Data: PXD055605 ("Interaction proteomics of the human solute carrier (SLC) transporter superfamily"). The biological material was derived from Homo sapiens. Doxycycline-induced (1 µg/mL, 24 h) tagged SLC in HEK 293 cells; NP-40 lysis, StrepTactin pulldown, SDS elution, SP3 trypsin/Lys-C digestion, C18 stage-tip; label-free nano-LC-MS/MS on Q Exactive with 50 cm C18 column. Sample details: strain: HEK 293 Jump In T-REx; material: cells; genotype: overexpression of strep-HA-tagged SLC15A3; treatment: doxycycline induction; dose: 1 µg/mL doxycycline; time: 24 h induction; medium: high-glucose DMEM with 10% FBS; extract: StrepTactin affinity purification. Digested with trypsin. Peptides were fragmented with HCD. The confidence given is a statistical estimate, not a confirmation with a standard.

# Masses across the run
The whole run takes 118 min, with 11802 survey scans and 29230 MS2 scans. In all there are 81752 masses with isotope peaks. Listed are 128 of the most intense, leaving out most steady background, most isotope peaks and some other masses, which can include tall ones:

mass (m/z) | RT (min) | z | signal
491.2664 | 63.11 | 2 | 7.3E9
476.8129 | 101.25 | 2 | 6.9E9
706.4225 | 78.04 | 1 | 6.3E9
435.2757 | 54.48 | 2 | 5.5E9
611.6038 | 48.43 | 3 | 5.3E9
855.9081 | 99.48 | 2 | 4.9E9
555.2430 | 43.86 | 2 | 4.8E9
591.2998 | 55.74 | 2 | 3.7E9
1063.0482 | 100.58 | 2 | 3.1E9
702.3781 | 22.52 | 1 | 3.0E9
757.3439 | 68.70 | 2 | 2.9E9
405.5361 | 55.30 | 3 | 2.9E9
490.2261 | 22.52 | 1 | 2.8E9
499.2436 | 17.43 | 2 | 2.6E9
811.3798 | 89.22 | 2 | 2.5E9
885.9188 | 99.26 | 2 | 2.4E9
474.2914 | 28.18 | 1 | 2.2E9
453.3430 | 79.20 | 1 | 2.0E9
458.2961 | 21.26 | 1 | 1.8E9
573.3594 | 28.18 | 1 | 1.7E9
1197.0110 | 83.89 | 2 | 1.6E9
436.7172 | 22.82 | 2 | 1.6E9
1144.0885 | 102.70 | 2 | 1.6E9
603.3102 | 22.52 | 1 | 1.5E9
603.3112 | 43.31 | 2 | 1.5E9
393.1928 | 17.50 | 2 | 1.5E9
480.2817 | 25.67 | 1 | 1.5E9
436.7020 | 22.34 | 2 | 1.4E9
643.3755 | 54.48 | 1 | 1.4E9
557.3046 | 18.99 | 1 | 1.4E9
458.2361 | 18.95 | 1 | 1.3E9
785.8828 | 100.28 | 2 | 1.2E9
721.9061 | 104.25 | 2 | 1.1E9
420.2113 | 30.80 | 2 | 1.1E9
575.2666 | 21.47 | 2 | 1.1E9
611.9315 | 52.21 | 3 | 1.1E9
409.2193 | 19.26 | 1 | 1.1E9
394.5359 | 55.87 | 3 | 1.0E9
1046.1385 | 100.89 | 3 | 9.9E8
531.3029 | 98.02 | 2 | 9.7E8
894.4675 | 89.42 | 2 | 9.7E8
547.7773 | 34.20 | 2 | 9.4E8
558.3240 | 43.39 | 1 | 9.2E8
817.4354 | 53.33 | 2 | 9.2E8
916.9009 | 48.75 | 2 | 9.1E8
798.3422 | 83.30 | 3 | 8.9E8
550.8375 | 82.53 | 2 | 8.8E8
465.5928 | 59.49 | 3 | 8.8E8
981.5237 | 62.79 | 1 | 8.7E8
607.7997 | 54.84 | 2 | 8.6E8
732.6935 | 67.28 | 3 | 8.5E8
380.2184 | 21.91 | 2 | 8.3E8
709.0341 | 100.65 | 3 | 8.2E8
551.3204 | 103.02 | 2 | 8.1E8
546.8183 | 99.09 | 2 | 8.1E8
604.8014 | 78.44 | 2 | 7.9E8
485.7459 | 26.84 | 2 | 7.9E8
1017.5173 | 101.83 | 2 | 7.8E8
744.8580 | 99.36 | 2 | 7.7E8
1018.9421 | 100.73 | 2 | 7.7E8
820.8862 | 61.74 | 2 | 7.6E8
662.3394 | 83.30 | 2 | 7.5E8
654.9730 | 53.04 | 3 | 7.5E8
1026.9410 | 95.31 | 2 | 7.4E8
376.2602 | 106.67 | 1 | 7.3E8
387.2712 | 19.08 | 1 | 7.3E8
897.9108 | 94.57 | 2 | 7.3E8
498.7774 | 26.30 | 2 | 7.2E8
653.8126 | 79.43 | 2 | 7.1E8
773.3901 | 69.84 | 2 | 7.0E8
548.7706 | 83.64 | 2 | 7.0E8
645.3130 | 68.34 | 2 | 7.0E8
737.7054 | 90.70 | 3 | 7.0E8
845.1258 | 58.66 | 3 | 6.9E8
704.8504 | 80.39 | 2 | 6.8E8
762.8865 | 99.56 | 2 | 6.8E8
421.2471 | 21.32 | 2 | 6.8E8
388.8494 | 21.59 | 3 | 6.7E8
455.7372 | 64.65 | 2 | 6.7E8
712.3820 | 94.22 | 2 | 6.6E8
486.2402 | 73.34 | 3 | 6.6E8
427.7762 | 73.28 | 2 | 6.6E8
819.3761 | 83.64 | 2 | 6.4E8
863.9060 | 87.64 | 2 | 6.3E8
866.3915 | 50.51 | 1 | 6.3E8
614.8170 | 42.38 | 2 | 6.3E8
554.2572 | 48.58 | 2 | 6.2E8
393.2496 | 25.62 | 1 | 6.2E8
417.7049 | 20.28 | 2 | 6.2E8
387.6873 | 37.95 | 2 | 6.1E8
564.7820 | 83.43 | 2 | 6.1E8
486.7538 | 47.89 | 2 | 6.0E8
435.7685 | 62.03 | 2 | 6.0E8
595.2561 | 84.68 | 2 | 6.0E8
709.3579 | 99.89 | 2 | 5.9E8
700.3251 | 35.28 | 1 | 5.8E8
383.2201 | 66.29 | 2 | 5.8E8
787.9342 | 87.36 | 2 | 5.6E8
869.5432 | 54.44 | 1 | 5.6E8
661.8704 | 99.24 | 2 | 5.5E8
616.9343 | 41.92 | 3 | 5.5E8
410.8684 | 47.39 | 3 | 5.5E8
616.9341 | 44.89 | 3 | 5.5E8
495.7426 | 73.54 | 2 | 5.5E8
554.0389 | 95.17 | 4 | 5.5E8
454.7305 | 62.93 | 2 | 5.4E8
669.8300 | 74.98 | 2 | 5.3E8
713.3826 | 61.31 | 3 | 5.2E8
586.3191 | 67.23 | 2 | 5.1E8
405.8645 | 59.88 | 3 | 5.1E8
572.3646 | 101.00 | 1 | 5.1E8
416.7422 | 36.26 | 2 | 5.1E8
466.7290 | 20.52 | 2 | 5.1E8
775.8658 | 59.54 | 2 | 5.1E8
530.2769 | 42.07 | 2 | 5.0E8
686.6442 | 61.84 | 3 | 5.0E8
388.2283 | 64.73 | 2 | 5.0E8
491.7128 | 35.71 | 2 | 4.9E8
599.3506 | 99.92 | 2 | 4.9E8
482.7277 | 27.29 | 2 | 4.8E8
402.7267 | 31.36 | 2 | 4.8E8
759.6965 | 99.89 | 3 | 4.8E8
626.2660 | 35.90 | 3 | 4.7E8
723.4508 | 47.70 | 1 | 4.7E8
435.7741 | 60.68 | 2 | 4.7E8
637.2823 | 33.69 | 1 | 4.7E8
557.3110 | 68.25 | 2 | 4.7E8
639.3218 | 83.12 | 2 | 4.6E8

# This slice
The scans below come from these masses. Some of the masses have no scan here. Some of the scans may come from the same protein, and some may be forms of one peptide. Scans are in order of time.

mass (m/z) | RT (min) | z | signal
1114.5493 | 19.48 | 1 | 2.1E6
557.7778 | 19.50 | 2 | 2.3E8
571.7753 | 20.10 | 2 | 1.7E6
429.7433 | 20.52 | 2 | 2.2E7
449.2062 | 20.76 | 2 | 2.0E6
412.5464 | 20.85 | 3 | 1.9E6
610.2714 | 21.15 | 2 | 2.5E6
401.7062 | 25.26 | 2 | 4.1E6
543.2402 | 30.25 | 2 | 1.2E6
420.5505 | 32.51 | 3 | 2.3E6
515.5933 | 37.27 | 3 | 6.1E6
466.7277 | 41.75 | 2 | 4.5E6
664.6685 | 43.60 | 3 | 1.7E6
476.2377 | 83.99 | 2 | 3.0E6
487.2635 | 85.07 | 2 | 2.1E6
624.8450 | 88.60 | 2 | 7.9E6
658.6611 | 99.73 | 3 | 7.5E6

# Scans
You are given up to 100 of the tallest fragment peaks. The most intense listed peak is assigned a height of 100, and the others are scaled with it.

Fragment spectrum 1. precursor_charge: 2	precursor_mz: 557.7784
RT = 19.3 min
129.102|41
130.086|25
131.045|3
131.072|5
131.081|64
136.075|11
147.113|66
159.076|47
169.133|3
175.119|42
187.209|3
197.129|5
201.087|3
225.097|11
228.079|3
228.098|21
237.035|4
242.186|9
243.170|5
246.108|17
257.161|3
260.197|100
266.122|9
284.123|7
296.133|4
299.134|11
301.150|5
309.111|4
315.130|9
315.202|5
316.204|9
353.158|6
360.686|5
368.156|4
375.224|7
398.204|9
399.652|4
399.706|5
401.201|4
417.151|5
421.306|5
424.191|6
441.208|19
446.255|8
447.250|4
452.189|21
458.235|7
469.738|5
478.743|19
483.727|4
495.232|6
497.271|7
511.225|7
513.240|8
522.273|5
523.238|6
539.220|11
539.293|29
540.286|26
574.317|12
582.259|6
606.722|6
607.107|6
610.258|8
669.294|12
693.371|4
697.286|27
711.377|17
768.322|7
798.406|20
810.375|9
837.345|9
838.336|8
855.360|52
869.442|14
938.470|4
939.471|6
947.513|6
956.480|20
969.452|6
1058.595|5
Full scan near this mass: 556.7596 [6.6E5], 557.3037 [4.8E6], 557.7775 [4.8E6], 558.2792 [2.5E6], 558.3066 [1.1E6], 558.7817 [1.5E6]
Peaks accounted for:
mz,ion
129.10,y(1)-H2O
130.09,y(1)-NH3
131.08,a(2)
147.11,y(1)
159.08,b(2)
225.10,SH internal
228.10,b(3)-H2O
242.19,y(2)-H2O
243.17,y(2)-NH3
246.11,b(3)
260.20,y(2)
266.12,HQ internal
296.13,ASH internal
299.13,b(4)-H2O
315.13,QAD internal
353.16,SHQ internal
375.22,y(3)
399.71,y(7)++
424.19,ASHQ internal
452.19,HQAD internal
469.74,y(9)-H2O++
478.74,y(9)++
574.32,y(5)
669.29,b(7)
693.37,y(6)-H2O
711.38,y(6)
798.41,y(7)
837.35,b(9)-H2O
838.34,b(9)-NH3
855.36,b(9)
869.44,y(8)
938.47,y(9)-H2O
956.48,y(9)
Best match: SASASHQADIK, 0.99
Protein: Delta(14)-sterol reductase LBR (LBR, Q14739)

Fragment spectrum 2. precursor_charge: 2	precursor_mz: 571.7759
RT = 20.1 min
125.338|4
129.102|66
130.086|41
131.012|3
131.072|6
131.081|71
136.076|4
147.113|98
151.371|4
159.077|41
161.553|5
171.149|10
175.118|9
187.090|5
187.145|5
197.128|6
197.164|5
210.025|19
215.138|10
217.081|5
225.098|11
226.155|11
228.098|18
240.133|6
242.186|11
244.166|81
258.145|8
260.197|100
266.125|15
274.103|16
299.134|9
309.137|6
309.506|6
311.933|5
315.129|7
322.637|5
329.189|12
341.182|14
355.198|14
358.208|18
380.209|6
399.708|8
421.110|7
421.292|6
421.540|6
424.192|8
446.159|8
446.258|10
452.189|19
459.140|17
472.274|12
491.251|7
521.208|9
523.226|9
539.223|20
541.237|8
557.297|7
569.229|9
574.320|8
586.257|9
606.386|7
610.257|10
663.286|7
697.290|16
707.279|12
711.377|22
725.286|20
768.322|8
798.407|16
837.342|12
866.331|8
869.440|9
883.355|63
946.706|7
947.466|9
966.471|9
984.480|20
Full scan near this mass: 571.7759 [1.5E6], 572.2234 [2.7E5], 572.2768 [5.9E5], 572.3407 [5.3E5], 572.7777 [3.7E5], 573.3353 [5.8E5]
Relative to scan 1, this peptide measures about 27.99 Da heavier. Shared peaks include that scan's b(2), y(1), y(2), y(5), y(6), y(7), y(7)++ and y(8). Moved by the same mass: scan 1's b(3) to 274.10, b(7) to 697.29, b(9) to 883.36, y(9) to 984.48.
Peaks accounted for:
mz,ion
129.10,y(1)-H2O
130.09,y(1)-NH3
131.08,a(2)
147.11,y(1)
159.08,b(2)
225.10,SH internal
242.19,y(2)-H2O
260.20,y(2)
266.13,HQ internal
274.10,b(3)
315.13,QAD internal
399.71,y(7)++
424.19,ASHQ internal
446.26,y(4)
452.19,HQAD internal
541.24,a(6)
557.30,y(5)-NH3
569.23,b(6)
574.32,y(5)
697.29,b(7)
711.38,y(6)
768.32,b(8)
798.41,y(7)
866.33,b(9)-NH3
869.44,y(8)
883.36,b(9)
966.47,y(9)-H2O
984.48,y(9)
Best match: SAS(fo)ASHQADIK, 0.90
Protein: Delta(14)-sterol reductase LBR (LBR, Q14739)

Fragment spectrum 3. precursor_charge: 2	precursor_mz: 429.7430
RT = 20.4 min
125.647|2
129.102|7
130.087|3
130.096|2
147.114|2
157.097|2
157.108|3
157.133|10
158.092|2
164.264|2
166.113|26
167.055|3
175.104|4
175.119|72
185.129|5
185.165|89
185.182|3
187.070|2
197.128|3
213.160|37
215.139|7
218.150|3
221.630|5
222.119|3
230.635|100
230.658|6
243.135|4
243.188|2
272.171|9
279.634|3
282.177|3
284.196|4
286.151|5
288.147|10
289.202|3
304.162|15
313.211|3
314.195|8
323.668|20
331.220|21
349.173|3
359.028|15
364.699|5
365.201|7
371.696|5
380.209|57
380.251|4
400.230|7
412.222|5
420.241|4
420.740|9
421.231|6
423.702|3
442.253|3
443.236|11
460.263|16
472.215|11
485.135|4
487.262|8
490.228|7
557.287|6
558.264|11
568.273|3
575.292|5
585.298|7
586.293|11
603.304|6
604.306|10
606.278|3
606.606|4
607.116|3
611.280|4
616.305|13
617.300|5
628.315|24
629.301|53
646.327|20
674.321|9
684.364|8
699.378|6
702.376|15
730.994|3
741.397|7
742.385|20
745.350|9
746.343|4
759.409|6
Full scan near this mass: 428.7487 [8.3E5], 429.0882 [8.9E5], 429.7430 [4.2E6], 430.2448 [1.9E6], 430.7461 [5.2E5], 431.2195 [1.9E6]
Peaks accounted for:
mz,ion
157.11,y(1)-H2O
158.09,y(1)-NH3
175.12,y(1)
185.17,a(2)
187.07,EG internal
213.16,b(2)
286.15,y(2)-H2O
304.16,y(2)
323.67,y(5)++
371.70,y(6)-NH3++
380.21,y(6)++
420.74,parent-H2O++
421.23,parent-NH3++
472.22,y(4)-H2O
490.23,y(4)
628.32,y(5)-H2O
629.30,y(5)-NH3
646.33,y(5)
684.36,b(6)
741.40,y(6)-H2O
742.39,y(6)-NH3
759.41,y(6)
Best match: VLREGER, 0.55; alternatively VIERGER, 0.30
Protein: Glutathione hydrolase 1 proenzyme (GGT1, P19440) (or a close relative), if the peptide is right

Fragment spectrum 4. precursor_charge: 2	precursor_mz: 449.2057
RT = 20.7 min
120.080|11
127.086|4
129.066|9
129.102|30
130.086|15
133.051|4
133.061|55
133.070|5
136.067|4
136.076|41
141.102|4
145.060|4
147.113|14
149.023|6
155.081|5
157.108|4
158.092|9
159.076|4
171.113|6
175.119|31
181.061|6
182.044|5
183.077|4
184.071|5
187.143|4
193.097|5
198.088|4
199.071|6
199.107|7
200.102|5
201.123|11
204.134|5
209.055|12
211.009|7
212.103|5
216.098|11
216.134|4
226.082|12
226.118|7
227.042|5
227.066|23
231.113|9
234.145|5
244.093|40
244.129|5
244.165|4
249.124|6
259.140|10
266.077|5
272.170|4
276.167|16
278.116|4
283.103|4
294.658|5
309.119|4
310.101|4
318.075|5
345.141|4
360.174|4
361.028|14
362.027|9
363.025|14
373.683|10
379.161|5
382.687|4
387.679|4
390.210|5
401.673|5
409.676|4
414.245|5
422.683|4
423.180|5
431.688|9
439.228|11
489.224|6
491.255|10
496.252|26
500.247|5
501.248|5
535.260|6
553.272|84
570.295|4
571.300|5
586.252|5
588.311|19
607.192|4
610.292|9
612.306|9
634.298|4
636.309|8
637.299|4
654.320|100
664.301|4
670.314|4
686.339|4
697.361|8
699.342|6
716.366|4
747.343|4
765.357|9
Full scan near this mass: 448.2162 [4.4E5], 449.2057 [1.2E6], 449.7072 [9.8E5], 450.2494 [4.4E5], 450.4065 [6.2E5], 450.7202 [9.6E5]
Peaks accounted for:
mz,ion
136.08,imm. Y
157.11,y(1)-H2O
158.09,y(1)-NH3
159.08,TG internal
175.12,y(1)
216.10,a(2)
226.08,b(2)-H2O
227.07,b(2)-NH3
244.09,b(2)
259.14,y(2)-NH3
276.17,y(2)
345.14,b(3)
379.16,TGGY internal
382.69,y(7)-H2O++
439.23,y(3)
496.25,y(4)
535.26,y(5)-H2O
553.27,y(5)
636.31,y(6)-H2O
637.30,y(6)-NH3
654.32,y(6)
765.36,y(7)-NH3
Best match: DQTGGYTR, 0.99
Protein: Large ribosomal subunit protein bL17m (MRPL17, Q9NRX2)

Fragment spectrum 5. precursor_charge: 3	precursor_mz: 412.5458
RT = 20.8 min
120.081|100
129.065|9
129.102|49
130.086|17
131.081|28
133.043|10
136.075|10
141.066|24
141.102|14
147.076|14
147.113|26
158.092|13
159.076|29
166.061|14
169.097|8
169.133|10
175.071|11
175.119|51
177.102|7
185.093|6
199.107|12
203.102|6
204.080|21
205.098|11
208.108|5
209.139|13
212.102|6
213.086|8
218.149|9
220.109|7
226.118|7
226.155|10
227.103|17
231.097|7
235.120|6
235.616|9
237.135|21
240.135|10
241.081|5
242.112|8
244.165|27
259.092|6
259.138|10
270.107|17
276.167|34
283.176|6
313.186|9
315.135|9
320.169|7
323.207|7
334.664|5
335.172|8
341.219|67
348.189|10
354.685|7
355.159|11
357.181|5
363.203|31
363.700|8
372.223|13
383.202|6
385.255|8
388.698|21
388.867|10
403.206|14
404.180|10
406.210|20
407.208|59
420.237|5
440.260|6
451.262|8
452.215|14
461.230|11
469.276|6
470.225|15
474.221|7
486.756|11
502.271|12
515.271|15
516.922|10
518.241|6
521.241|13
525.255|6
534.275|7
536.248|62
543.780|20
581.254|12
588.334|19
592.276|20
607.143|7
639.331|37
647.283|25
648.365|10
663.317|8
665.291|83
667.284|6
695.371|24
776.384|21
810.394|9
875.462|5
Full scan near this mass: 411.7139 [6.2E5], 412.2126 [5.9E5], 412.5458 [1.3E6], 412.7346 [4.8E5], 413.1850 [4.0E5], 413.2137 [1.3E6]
Peaks accounted for:
mz,ion
129.10,y(1)-H2O
130.09,y(1)-NH3
141.10,a(2)
147.11,y(1)
169.10,b(2)
226.16,y(2)-H2O
244.17,y(2)
323.21,y(3)-H2O
341.22,y(3)
348.19,y(6)++
388.87,y(10)+++
451.26,y(4)-H2O
469.28,y(4)
534.28,y(9)++
695.37,y(6)
810.39,y(7)
Best match: APEKDPEQPPK, 0.90
Protein: Sorting nexin-19 (SNX19, Q92543)

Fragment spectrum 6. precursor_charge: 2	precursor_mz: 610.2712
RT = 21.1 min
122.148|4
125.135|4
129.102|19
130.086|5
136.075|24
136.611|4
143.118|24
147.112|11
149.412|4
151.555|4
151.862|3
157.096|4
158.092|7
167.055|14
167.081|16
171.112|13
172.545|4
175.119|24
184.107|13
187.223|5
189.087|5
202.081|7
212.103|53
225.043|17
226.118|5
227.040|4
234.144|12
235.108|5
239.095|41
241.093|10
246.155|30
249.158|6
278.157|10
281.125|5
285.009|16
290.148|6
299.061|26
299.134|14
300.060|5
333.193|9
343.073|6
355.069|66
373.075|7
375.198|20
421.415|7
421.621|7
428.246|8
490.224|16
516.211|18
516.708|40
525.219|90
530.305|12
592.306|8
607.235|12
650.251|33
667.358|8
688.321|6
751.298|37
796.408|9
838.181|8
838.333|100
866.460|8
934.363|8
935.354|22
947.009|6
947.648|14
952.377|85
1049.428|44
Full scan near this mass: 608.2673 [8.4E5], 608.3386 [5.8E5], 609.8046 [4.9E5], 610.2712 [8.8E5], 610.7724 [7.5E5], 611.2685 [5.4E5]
Peaks accounted for:
mz,ion
143.12,a(2)
158.09,y(1)-NH3
171.11,b(2)
175.12,y(1)
184.11,PN-CO internal
189.09,ST internal
202.08,NS internal
212.10,PN internal
246.16,y(2)
281.13,PNS-H2O internal
299.13,PNS internal
375.20,y(3)
490.22,y(4)
516.21,y(9)-H2O++
516.71,y(9)-NH3++
525.22,y(9)++
650.25,y(5)
751.30,y(6)
838.33,y(7)
934.36,y(8)-H2O
935.35,y(8)-NH3
952.38,y(8)
1049.43,y(9)
Best match: VAPNSTC(cam)DEAR, 0.99
Protein: Protein ENTREP3 (ENTREP3, P81408)

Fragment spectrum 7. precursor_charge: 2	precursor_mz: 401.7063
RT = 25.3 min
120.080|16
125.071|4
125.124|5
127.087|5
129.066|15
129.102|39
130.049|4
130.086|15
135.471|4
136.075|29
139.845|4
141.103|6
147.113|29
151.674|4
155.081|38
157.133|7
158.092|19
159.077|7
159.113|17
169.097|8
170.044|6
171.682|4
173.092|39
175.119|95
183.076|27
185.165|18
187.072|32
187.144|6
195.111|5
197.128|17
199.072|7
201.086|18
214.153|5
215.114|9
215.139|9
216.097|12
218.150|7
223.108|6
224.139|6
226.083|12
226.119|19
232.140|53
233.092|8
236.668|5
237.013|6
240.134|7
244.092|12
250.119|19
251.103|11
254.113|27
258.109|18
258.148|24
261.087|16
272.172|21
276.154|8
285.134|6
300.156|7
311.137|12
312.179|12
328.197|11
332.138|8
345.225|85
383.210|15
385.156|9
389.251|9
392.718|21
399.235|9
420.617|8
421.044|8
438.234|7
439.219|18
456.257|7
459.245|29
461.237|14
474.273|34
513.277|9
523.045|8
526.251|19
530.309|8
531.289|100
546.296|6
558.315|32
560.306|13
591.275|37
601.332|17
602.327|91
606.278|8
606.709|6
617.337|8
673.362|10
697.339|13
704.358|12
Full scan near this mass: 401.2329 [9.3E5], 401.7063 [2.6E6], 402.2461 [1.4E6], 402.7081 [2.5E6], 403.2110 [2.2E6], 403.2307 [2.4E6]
Peaks accounted for:
mz,ion
129.07,AG internal
158.09,y(1)-NH3
159.08,GE-CO internal
173.09,a(2)
175.12,y(1)
183.08,b(2)-H2O
187.07,GE internal
201.09,b(2)
215.11,y(2)-NH3
232.14,y(2)
254.11,b(3)-H2O
258.11,AGE internal
300.16,GEL internal
311.14,b(4)-H2O
328.20,y(3)-NH3
345.23,y(3)
456.26,y(4)-H2O
474.27,y(4)
513.28,y(5)-H2O
531.29,y(5)
602.33,y(6)
673.36,y(7)
Best match: EAAGELGR, 0.99
Protein: Scavenger receptor class F member 2 (SCARF2, Q96GP6)

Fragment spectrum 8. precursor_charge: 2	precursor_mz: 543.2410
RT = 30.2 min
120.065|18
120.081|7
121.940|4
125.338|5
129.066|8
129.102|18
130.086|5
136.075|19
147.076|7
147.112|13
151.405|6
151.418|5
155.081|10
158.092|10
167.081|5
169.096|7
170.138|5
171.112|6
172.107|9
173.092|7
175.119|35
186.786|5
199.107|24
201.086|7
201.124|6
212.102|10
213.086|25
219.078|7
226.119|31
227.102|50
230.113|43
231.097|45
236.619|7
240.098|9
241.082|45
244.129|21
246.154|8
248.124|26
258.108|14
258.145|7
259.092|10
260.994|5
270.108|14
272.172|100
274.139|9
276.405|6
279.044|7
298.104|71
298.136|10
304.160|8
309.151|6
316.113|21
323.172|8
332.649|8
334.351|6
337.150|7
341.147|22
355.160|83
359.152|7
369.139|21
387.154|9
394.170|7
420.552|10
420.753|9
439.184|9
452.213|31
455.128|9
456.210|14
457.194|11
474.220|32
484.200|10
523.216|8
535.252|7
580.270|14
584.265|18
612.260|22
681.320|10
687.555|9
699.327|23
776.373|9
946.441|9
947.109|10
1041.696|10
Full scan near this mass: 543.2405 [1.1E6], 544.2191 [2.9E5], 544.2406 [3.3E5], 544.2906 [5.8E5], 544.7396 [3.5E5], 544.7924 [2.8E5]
Peaks accounted for:
mz,ion
120.07,y(1)
226.12,GAP internal
230.11,y(2)-H2O
231.10,a(2)
240.10,EGA-H2O internal
241.08,b(2)-H2O
248.12,y(2)
258.11,EGA internal
259.09,b(2)
298.10,b(3)-H2O
316.11,b(3)
323.17,PGAP internal
337.15,PEQ-H2O internal
355.16,PEQ internal
359.15,y(3)-H2O
369.14,b(4)-H2O
387.15,b(4)
452.21,PGAPE internal
456.21,y(4)-H2O
457.19,y(4)-NH3
474.22,y(4)
484.20,b(5)
523.22,b(6)-H2O
580.27,PGAPEQ internal
584.27,y(6)-H2O
612.26,b(7)
681.32,y(7)-H2O
699.33,y(7)
Best match: EEGAPGAPEQT, 0.99
Protein: Protein O-linked-mannose beta-1,2-N-acetylglucosaminyltransferase 1 (POMGNT1, Q8WZA1)

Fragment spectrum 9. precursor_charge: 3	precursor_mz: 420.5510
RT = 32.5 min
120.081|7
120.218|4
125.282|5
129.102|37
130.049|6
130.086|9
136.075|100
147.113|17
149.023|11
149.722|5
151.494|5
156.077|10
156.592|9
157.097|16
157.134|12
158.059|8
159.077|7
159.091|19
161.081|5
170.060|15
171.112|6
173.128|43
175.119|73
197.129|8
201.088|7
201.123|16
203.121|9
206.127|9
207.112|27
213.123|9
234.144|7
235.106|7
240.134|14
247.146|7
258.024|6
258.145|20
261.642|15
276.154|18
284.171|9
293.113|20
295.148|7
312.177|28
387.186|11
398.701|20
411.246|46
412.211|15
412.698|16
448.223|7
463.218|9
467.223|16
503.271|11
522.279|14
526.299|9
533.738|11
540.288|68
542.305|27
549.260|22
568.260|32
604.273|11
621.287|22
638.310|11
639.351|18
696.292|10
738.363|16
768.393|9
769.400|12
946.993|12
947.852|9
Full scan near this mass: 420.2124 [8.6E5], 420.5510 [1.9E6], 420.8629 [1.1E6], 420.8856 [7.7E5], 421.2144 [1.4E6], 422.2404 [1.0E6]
Peaks accounted for:
mz,ion
136.08,imm. Y
156.59,y(2)++
175.12,y(1)
201.09,EA internal
206.13,y(3)++
207.11,AY-CO internal
235.11,AY internal
240.13,b(2)-H2O
258.15,b(2)
261.64,y(4)-H2O++
293.11,YE internal
295.15,y(2)-NH3
312.18,y(2)
411.25,y(3)
463.22,AYEV internal
522.28,y(4)-H2O
540.29,y(4)
621.29,b(5)
639.35,y(5)
768.39,y(6)
Best match: KEAYEVEVHR, 0.99
Protein: Protein O-linked-mannose beta-1,2-N-acetylglucosaminyltransferase 1 (POMGNT1, Q8WZA1)

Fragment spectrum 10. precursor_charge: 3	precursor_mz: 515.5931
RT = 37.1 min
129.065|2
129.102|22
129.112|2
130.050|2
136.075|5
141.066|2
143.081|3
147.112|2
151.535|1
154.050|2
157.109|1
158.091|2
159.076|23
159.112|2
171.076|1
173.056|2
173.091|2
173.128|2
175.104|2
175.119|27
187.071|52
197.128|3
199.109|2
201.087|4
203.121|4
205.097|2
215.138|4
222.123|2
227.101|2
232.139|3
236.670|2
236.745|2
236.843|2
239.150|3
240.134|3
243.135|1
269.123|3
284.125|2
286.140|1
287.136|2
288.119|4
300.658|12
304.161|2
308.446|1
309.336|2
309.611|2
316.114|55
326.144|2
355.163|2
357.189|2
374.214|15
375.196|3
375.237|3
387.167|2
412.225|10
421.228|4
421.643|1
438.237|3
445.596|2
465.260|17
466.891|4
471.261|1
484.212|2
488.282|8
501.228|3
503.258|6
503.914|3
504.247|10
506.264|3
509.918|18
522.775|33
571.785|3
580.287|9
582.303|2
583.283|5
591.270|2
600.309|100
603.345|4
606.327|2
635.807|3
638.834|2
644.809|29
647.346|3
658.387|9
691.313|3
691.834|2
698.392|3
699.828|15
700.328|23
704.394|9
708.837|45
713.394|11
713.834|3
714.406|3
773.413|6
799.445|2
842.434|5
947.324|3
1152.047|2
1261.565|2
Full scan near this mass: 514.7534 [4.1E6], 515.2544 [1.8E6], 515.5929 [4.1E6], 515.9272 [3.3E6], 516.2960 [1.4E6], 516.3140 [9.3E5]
Peaks accounted for:
mz,ion
129.11,imm. R
157.11,y(1)-H2O
158.09,y(1)-NH3
175.12,y(1)
239.15,b(2)-H2O
240.13,b(2)-NH3
286.14,DGL internal
287.14,y(2)-NH3
304.16,y(2)
357.19,y(3)-H2O
375.20,y(3)
465.26,y(8)++
488.28,y(4)
501.23,b(4)
509.92,parent-NH3+++
522.78,y(9)++
580.29,y(10)++
635.81,y(11)-H2O++
644.81,y(11)++
658.39,y(6)
699.83,y(12)-H2O++
700.33,y(12)-NH3++
708.84,y(12)++
773.41,y(7)
Best match: KQEDDRDGLLAER, 0.99
Protein: Transmembrane protein 106C (TMEM106C, Q9BVX2)
Likely co-fragmented peptide: DAEIPEGAAR (2+), giving b(2) 187.07, b(3) 316.11, y(4) 374.21, y(5) 503.26, y(6) 600.31, y(7) 713.39, y(8) 842.43

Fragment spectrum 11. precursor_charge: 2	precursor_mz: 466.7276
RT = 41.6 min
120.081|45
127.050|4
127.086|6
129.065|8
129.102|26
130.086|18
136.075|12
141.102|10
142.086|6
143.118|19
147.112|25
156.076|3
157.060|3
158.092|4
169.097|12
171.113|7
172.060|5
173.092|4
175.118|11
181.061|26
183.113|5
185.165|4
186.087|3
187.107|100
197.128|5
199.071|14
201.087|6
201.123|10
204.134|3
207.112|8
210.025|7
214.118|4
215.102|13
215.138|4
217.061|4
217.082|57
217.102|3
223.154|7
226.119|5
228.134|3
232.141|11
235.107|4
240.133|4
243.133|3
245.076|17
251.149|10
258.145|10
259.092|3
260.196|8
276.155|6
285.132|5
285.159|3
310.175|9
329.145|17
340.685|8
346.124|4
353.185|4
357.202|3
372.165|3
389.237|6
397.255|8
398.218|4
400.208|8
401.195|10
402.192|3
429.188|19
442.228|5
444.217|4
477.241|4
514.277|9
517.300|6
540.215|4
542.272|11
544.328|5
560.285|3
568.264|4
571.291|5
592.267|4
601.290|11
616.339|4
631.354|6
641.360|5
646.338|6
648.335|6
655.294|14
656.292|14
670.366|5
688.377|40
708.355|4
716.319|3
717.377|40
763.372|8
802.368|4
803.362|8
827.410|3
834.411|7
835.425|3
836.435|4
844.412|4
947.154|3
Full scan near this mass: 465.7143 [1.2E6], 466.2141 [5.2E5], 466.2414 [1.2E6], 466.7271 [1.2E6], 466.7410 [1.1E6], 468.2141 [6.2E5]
Peaks accounted for:
mz,ion
120.08,imm. F
129.10,y(1)-H2O
130.09,y(1)-NH3
147.11,y(1)
217.08,a(2)
245.08,b(2)
260.20,y(2)
372.17,SFH internal
397.26,y(3)
398.22,FHL internal
400.21,y(7)-H2O++
429.19,GSFH internal
544.33,y(4)
631.35,y(5)
670.37,y(6)-H2O
688.38,y(6)
Best match: DEGSFHLK, 0.99
Protein: Protein O-linked-mannose beta-1,2-N-acetylglucosaminyltransferase 1 (POMGNT1, Q8WZA1)

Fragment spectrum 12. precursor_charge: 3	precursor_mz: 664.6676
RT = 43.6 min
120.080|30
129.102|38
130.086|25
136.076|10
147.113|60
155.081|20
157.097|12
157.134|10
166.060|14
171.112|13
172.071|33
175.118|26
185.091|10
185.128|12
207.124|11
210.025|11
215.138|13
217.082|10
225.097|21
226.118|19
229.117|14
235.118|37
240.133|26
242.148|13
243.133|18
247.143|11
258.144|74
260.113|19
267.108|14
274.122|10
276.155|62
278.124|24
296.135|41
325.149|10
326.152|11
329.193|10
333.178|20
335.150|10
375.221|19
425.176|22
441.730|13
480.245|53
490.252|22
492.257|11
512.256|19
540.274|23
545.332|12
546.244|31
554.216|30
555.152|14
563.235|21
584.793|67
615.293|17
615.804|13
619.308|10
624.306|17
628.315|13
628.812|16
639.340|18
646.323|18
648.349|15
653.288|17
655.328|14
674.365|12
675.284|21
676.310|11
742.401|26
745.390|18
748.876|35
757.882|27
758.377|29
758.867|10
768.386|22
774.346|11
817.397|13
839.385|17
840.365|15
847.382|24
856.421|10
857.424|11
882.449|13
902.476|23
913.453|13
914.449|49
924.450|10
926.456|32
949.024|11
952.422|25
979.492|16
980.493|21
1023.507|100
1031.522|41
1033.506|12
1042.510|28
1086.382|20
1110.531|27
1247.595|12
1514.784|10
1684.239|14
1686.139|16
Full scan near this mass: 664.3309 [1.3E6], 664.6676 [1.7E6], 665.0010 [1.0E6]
Peaks accounted for:
mz,ion
136.08,imm. Y
155.08,b(2)-H2O
175.12,y(1)
226.12,b(3)-H2O
441.73,b(9)++
492.26,PAVHS internal
512.26,y(9)++
540.27,y(4)
615.29,y(11)-H2O++
624.31,y(11)++
628.32,b(7)-H2O
639.34,y(5)
646.32,b(7)
745.39,b(8)
748.88,y(14)-H2O++
757.88,y(14)++
758.38,y(14)++ M+1
768.39,y(6)
817.40,y(15)-H2O++
882.45,b(9)
926.46,y(8)
1023.51,y(9)
1110.53,y(10)
1247.60,y(11)
Best match: ATAPHPAVHSPSAEVTYTR, 0.99
Protein: Sorting nexin-19 (SNX19, Q92543)

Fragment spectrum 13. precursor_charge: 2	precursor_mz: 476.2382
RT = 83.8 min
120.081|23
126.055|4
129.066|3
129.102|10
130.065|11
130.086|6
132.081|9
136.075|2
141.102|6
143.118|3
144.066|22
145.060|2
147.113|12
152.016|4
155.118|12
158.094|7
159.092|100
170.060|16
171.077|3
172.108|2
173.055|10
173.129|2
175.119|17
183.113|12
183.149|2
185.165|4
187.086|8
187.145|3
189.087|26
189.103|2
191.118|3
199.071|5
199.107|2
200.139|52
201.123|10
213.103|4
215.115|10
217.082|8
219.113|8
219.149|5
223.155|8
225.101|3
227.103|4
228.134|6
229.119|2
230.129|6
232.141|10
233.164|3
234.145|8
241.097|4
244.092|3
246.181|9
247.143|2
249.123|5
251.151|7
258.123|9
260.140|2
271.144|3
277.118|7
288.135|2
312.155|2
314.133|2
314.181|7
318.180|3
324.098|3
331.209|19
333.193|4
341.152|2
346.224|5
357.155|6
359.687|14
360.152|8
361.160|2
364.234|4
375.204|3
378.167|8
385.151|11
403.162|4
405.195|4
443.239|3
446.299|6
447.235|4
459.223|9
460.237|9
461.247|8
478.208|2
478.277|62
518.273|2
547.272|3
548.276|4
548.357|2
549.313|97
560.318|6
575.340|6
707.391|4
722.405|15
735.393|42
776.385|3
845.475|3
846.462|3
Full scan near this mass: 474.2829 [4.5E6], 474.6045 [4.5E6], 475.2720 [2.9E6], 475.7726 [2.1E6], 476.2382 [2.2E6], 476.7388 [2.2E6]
Peaks accounted for:
mz,ion
120.08,imm. F
158.09,y(1)-NH3
159.09,imm. W
175.12,y(1)
189.09,a(2)
191.12,AF-CO internal
199.07,b(2)-H2O
215.12,y(2)-NH3
217.08,b(2)
219.11,AF internal
219.15,FV-CO internal
230.13,WA-CO internal
232.14,y(2)
247.14,FV internal
258.12,WA internal
260.14,TW-CO internal
288.14,TW internal
314.18,y(3)-NH3
318.18,AFV internal
331.21,y(3)
359.69,y(6)-NH3++
375.20,AFVG internal
385.15,b(3)-H2O
403.16,b(3)
405.20,WAF internal
461.25,y(4)-NH3
478.28,y(4)
549.31,y(5)
735.39,y(6)
Best match: DTWAFVGR, 0.99
Protein: Protein O-linked-mannose beta-1,2-N-acetylglucosaminyltransferase 1 (POMGNT1, Q8WZA1)

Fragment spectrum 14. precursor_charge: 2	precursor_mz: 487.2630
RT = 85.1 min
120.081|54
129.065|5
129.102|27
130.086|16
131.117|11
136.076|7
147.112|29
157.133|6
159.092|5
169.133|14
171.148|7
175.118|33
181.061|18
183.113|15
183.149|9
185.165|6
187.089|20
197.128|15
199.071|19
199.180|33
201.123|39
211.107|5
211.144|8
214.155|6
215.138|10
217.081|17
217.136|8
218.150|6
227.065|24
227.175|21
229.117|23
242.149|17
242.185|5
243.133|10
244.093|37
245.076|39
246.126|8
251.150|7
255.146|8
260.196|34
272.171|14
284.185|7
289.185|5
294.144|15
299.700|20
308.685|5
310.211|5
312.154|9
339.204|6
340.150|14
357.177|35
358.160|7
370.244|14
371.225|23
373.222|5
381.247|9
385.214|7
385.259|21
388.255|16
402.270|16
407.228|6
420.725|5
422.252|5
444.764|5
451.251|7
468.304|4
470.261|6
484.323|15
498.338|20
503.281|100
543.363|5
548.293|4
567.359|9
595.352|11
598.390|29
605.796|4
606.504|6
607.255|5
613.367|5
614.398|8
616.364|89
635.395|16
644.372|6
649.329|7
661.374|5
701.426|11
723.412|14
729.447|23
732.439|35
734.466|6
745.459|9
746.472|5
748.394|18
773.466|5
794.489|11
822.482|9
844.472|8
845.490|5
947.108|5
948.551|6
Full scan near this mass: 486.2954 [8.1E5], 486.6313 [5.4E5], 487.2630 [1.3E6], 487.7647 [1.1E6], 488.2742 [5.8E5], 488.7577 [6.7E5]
Peaks accounted for:
mz,ion
129.10,y(1)-H2O
130.09,y(1)-NH3
147.11,y(1)
217.08,a(2)
227.07,b(2)-H2O
242.19,y(2)-H2O
245.08,b(2)
260.20,y(2)
308.69,y(5)++
340.15,b(3)-H2O
357.18,LDQ internal
358.16,b(3)
370.24,y(3)-H2O
371.23,y(3)-NH3
388.26,y(3)
470.26,LLDQ internal
503.28,y(4)
616.36,y(5)
729.45,y(6)
844.47,y(7)
Best match: EDLLDQLK, 0.99
Protein: NF-kappa-B-repressing factor (NKRF, O15226)

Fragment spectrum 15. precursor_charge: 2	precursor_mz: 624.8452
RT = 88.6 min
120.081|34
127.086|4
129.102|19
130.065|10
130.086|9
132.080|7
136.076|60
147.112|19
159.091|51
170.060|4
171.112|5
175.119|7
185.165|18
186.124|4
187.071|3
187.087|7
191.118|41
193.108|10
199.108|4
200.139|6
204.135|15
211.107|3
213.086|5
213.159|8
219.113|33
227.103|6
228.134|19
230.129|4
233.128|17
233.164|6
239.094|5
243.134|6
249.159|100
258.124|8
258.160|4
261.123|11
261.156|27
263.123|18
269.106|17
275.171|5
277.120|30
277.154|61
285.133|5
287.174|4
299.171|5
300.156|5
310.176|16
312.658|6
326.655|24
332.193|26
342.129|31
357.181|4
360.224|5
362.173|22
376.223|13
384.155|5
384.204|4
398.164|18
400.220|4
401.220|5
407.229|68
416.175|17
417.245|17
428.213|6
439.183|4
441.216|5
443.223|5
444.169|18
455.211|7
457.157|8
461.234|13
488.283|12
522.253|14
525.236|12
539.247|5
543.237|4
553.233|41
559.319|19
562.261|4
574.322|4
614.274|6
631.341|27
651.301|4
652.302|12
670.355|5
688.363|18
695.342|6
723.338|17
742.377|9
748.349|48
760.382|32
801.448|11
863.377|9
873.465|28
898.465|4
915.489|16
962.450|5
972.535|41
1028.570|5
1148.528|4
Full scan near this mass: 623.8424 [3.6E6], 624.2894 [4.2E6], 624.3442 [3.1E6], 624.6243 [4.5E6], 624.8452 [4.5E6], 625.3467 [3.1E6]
Peaks accounted for: none
Best match: none found
A peptide near this m/z would explain some peaks: HMFHVAWVDPEDPYK (3+), giving y(1) 147.11, b(2) 269.11, y(2) 310.18, y(3) 407.23, b(3) 416.18, y(4) 522.25, b(4) 553.23, y(5) 651.30, b(5) 652.30, b(6) 723.34, y(6) 748.35, y(7) 863.38, y(8) 962.45, y(9) 1148.53

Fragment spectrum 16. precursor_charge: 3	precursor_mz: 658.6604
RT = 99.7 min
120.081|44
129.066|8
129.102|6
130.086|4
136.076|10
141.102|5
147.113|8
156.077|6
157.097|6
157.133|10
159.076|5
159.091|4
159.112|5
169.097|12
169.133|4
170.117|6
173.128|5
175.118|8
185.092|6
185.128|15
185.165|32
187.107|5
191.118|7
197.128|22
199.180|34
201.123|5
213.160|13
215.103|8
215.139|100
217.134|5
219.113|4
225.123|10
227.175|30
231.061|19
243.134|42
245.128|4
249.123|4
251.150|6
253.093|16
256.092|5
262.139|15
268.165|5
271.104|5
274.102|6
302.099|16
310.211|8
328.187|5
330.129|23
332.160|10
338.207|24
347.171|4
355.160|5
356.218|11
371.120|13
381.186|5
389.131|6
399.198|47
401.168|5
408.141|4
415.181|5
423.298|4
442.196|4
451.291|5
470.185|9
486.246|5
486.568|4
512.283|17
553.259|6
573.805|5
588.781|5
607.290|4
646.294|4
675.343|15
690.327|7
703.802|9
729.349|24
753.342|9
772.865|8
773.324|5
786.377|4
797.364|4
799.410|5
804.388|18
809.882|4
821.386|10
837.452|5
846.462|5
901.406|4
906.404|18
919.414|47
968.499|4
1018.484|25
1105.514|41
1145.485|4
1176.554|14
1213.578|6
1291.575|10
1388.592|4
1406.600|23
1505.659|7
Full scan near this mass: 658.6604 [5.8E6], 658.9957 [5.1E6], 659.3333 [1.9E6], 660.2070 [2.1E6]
Peaks accounted for:
mz,ion
129.10,y(1)-H2O
130.09,y(1)-NH3
136.08,imm. Y
147.11,y(1)
159.08,AS internal
159.11,SV-CO internal
169.10,SV-H2O internal
185.17,LV-CO internal
187.11,SV internal
199.18,II-CO internal
213.16,LV internal
215.10,VD internal
215.14,a(2)
225.12,b(2)-H2O
227.18,II internal
231.06,DD internal
243.13,b(2)
251.15,LH internal
253.09,HD internal
256.09,DAS-H2O internal
262.14,y(2)
274.10,DAS internal
302.10,DDA internal
328.19,LVD internal
330.13,VDD internal
338.21,b(3)-H2O
356.22,b(3)
381.19,y(3)-H2O
389.13,DDAS internal
399.20,y(3)
401.17,VDDA internal
408.14,DEY internal
451.29,b(4)-H2O
512.28,y(4)
553.26,y(9)++
588.78,y(10)++
646.29,y(11)++
675.34,y(5)
703.80,y(12)++
753.34,y(13)++
786.38,y(6)-H2O
804.39,y(6)
809.88,y(14)++
901.41,y(7)-H2O
919.41,y(7)
1018.48,y(8)
1105.51,y(9)
1176.55,y(10)
1291.58,y(11)
1388.59,y(12)-H2O
1406.60,y(12)
1505.66,y(13)
Best match: EIILVDDASVDEYLHDK, 0.99
Protein: Polypeptide N-acetylgalactosaminyltransferase 3 (GALNT3, Q14435)

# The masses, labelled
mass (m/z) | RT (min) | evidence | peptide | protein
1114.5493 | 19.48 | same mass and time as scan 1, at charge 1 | SASASHQADIK | LBR
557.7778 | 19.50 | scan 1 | SASASHQADIK | LBR
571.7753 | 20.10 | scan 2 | SAS(fo)ASHQADIK | LBR
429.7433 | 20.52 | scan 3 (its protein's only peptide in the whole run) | VLREGER (uncertain) | GGT1 (or a close relative), if the peptide is right (rests on one peptide)
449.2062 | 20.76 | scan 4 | DQTGGYTR | MRPL17
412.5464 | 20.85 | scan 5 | APEKDPEQPPK | SNX19
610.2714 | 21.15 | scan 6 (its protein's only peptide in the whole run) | VAPNSTC(cam)DEAR | ENTREP3 (rests on one peptide)
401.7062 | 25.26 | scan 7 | EAAGELGR | SCARF2
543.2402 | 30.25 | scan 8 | EEGAPGAPEQT | POMGNT1
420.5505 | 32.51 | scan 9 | KEAYEVEVHR | POMGNT1
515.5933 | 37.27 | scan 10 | KQEDDRDGLLAER | TMEM106C
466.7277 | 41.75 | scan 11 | DEGSFHLK | POMGNT1
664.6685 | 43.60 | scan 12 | ATAPHPAVHSPSAEVTYTR | SNX19
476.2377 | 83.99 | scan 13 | DTWAFVGR | POMGNT1
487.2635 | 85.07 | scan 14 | EDLLDQLK | NKRF
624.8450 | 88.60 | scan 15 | unknown | -
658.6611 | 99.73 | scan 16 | EIILVDDASVDEYLHDK | GALNT3

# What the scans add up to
- Scans 5 and 12: 2 peptides of Sorting nexin-19 (SNX19, Q92543). These scans cover residues 195-213 and 782-792 of its 992 residues.
- Scans 8, 9, 11 and 13: 4 peptides of Protein O-linked-mannose beta-1,2-N-acetylglucosaminyltransferase 1 (POMGNT1, Q8WZA1). These scans cover residues 179-186, 208-215, 538-547 and 650-660 of its 660 residues.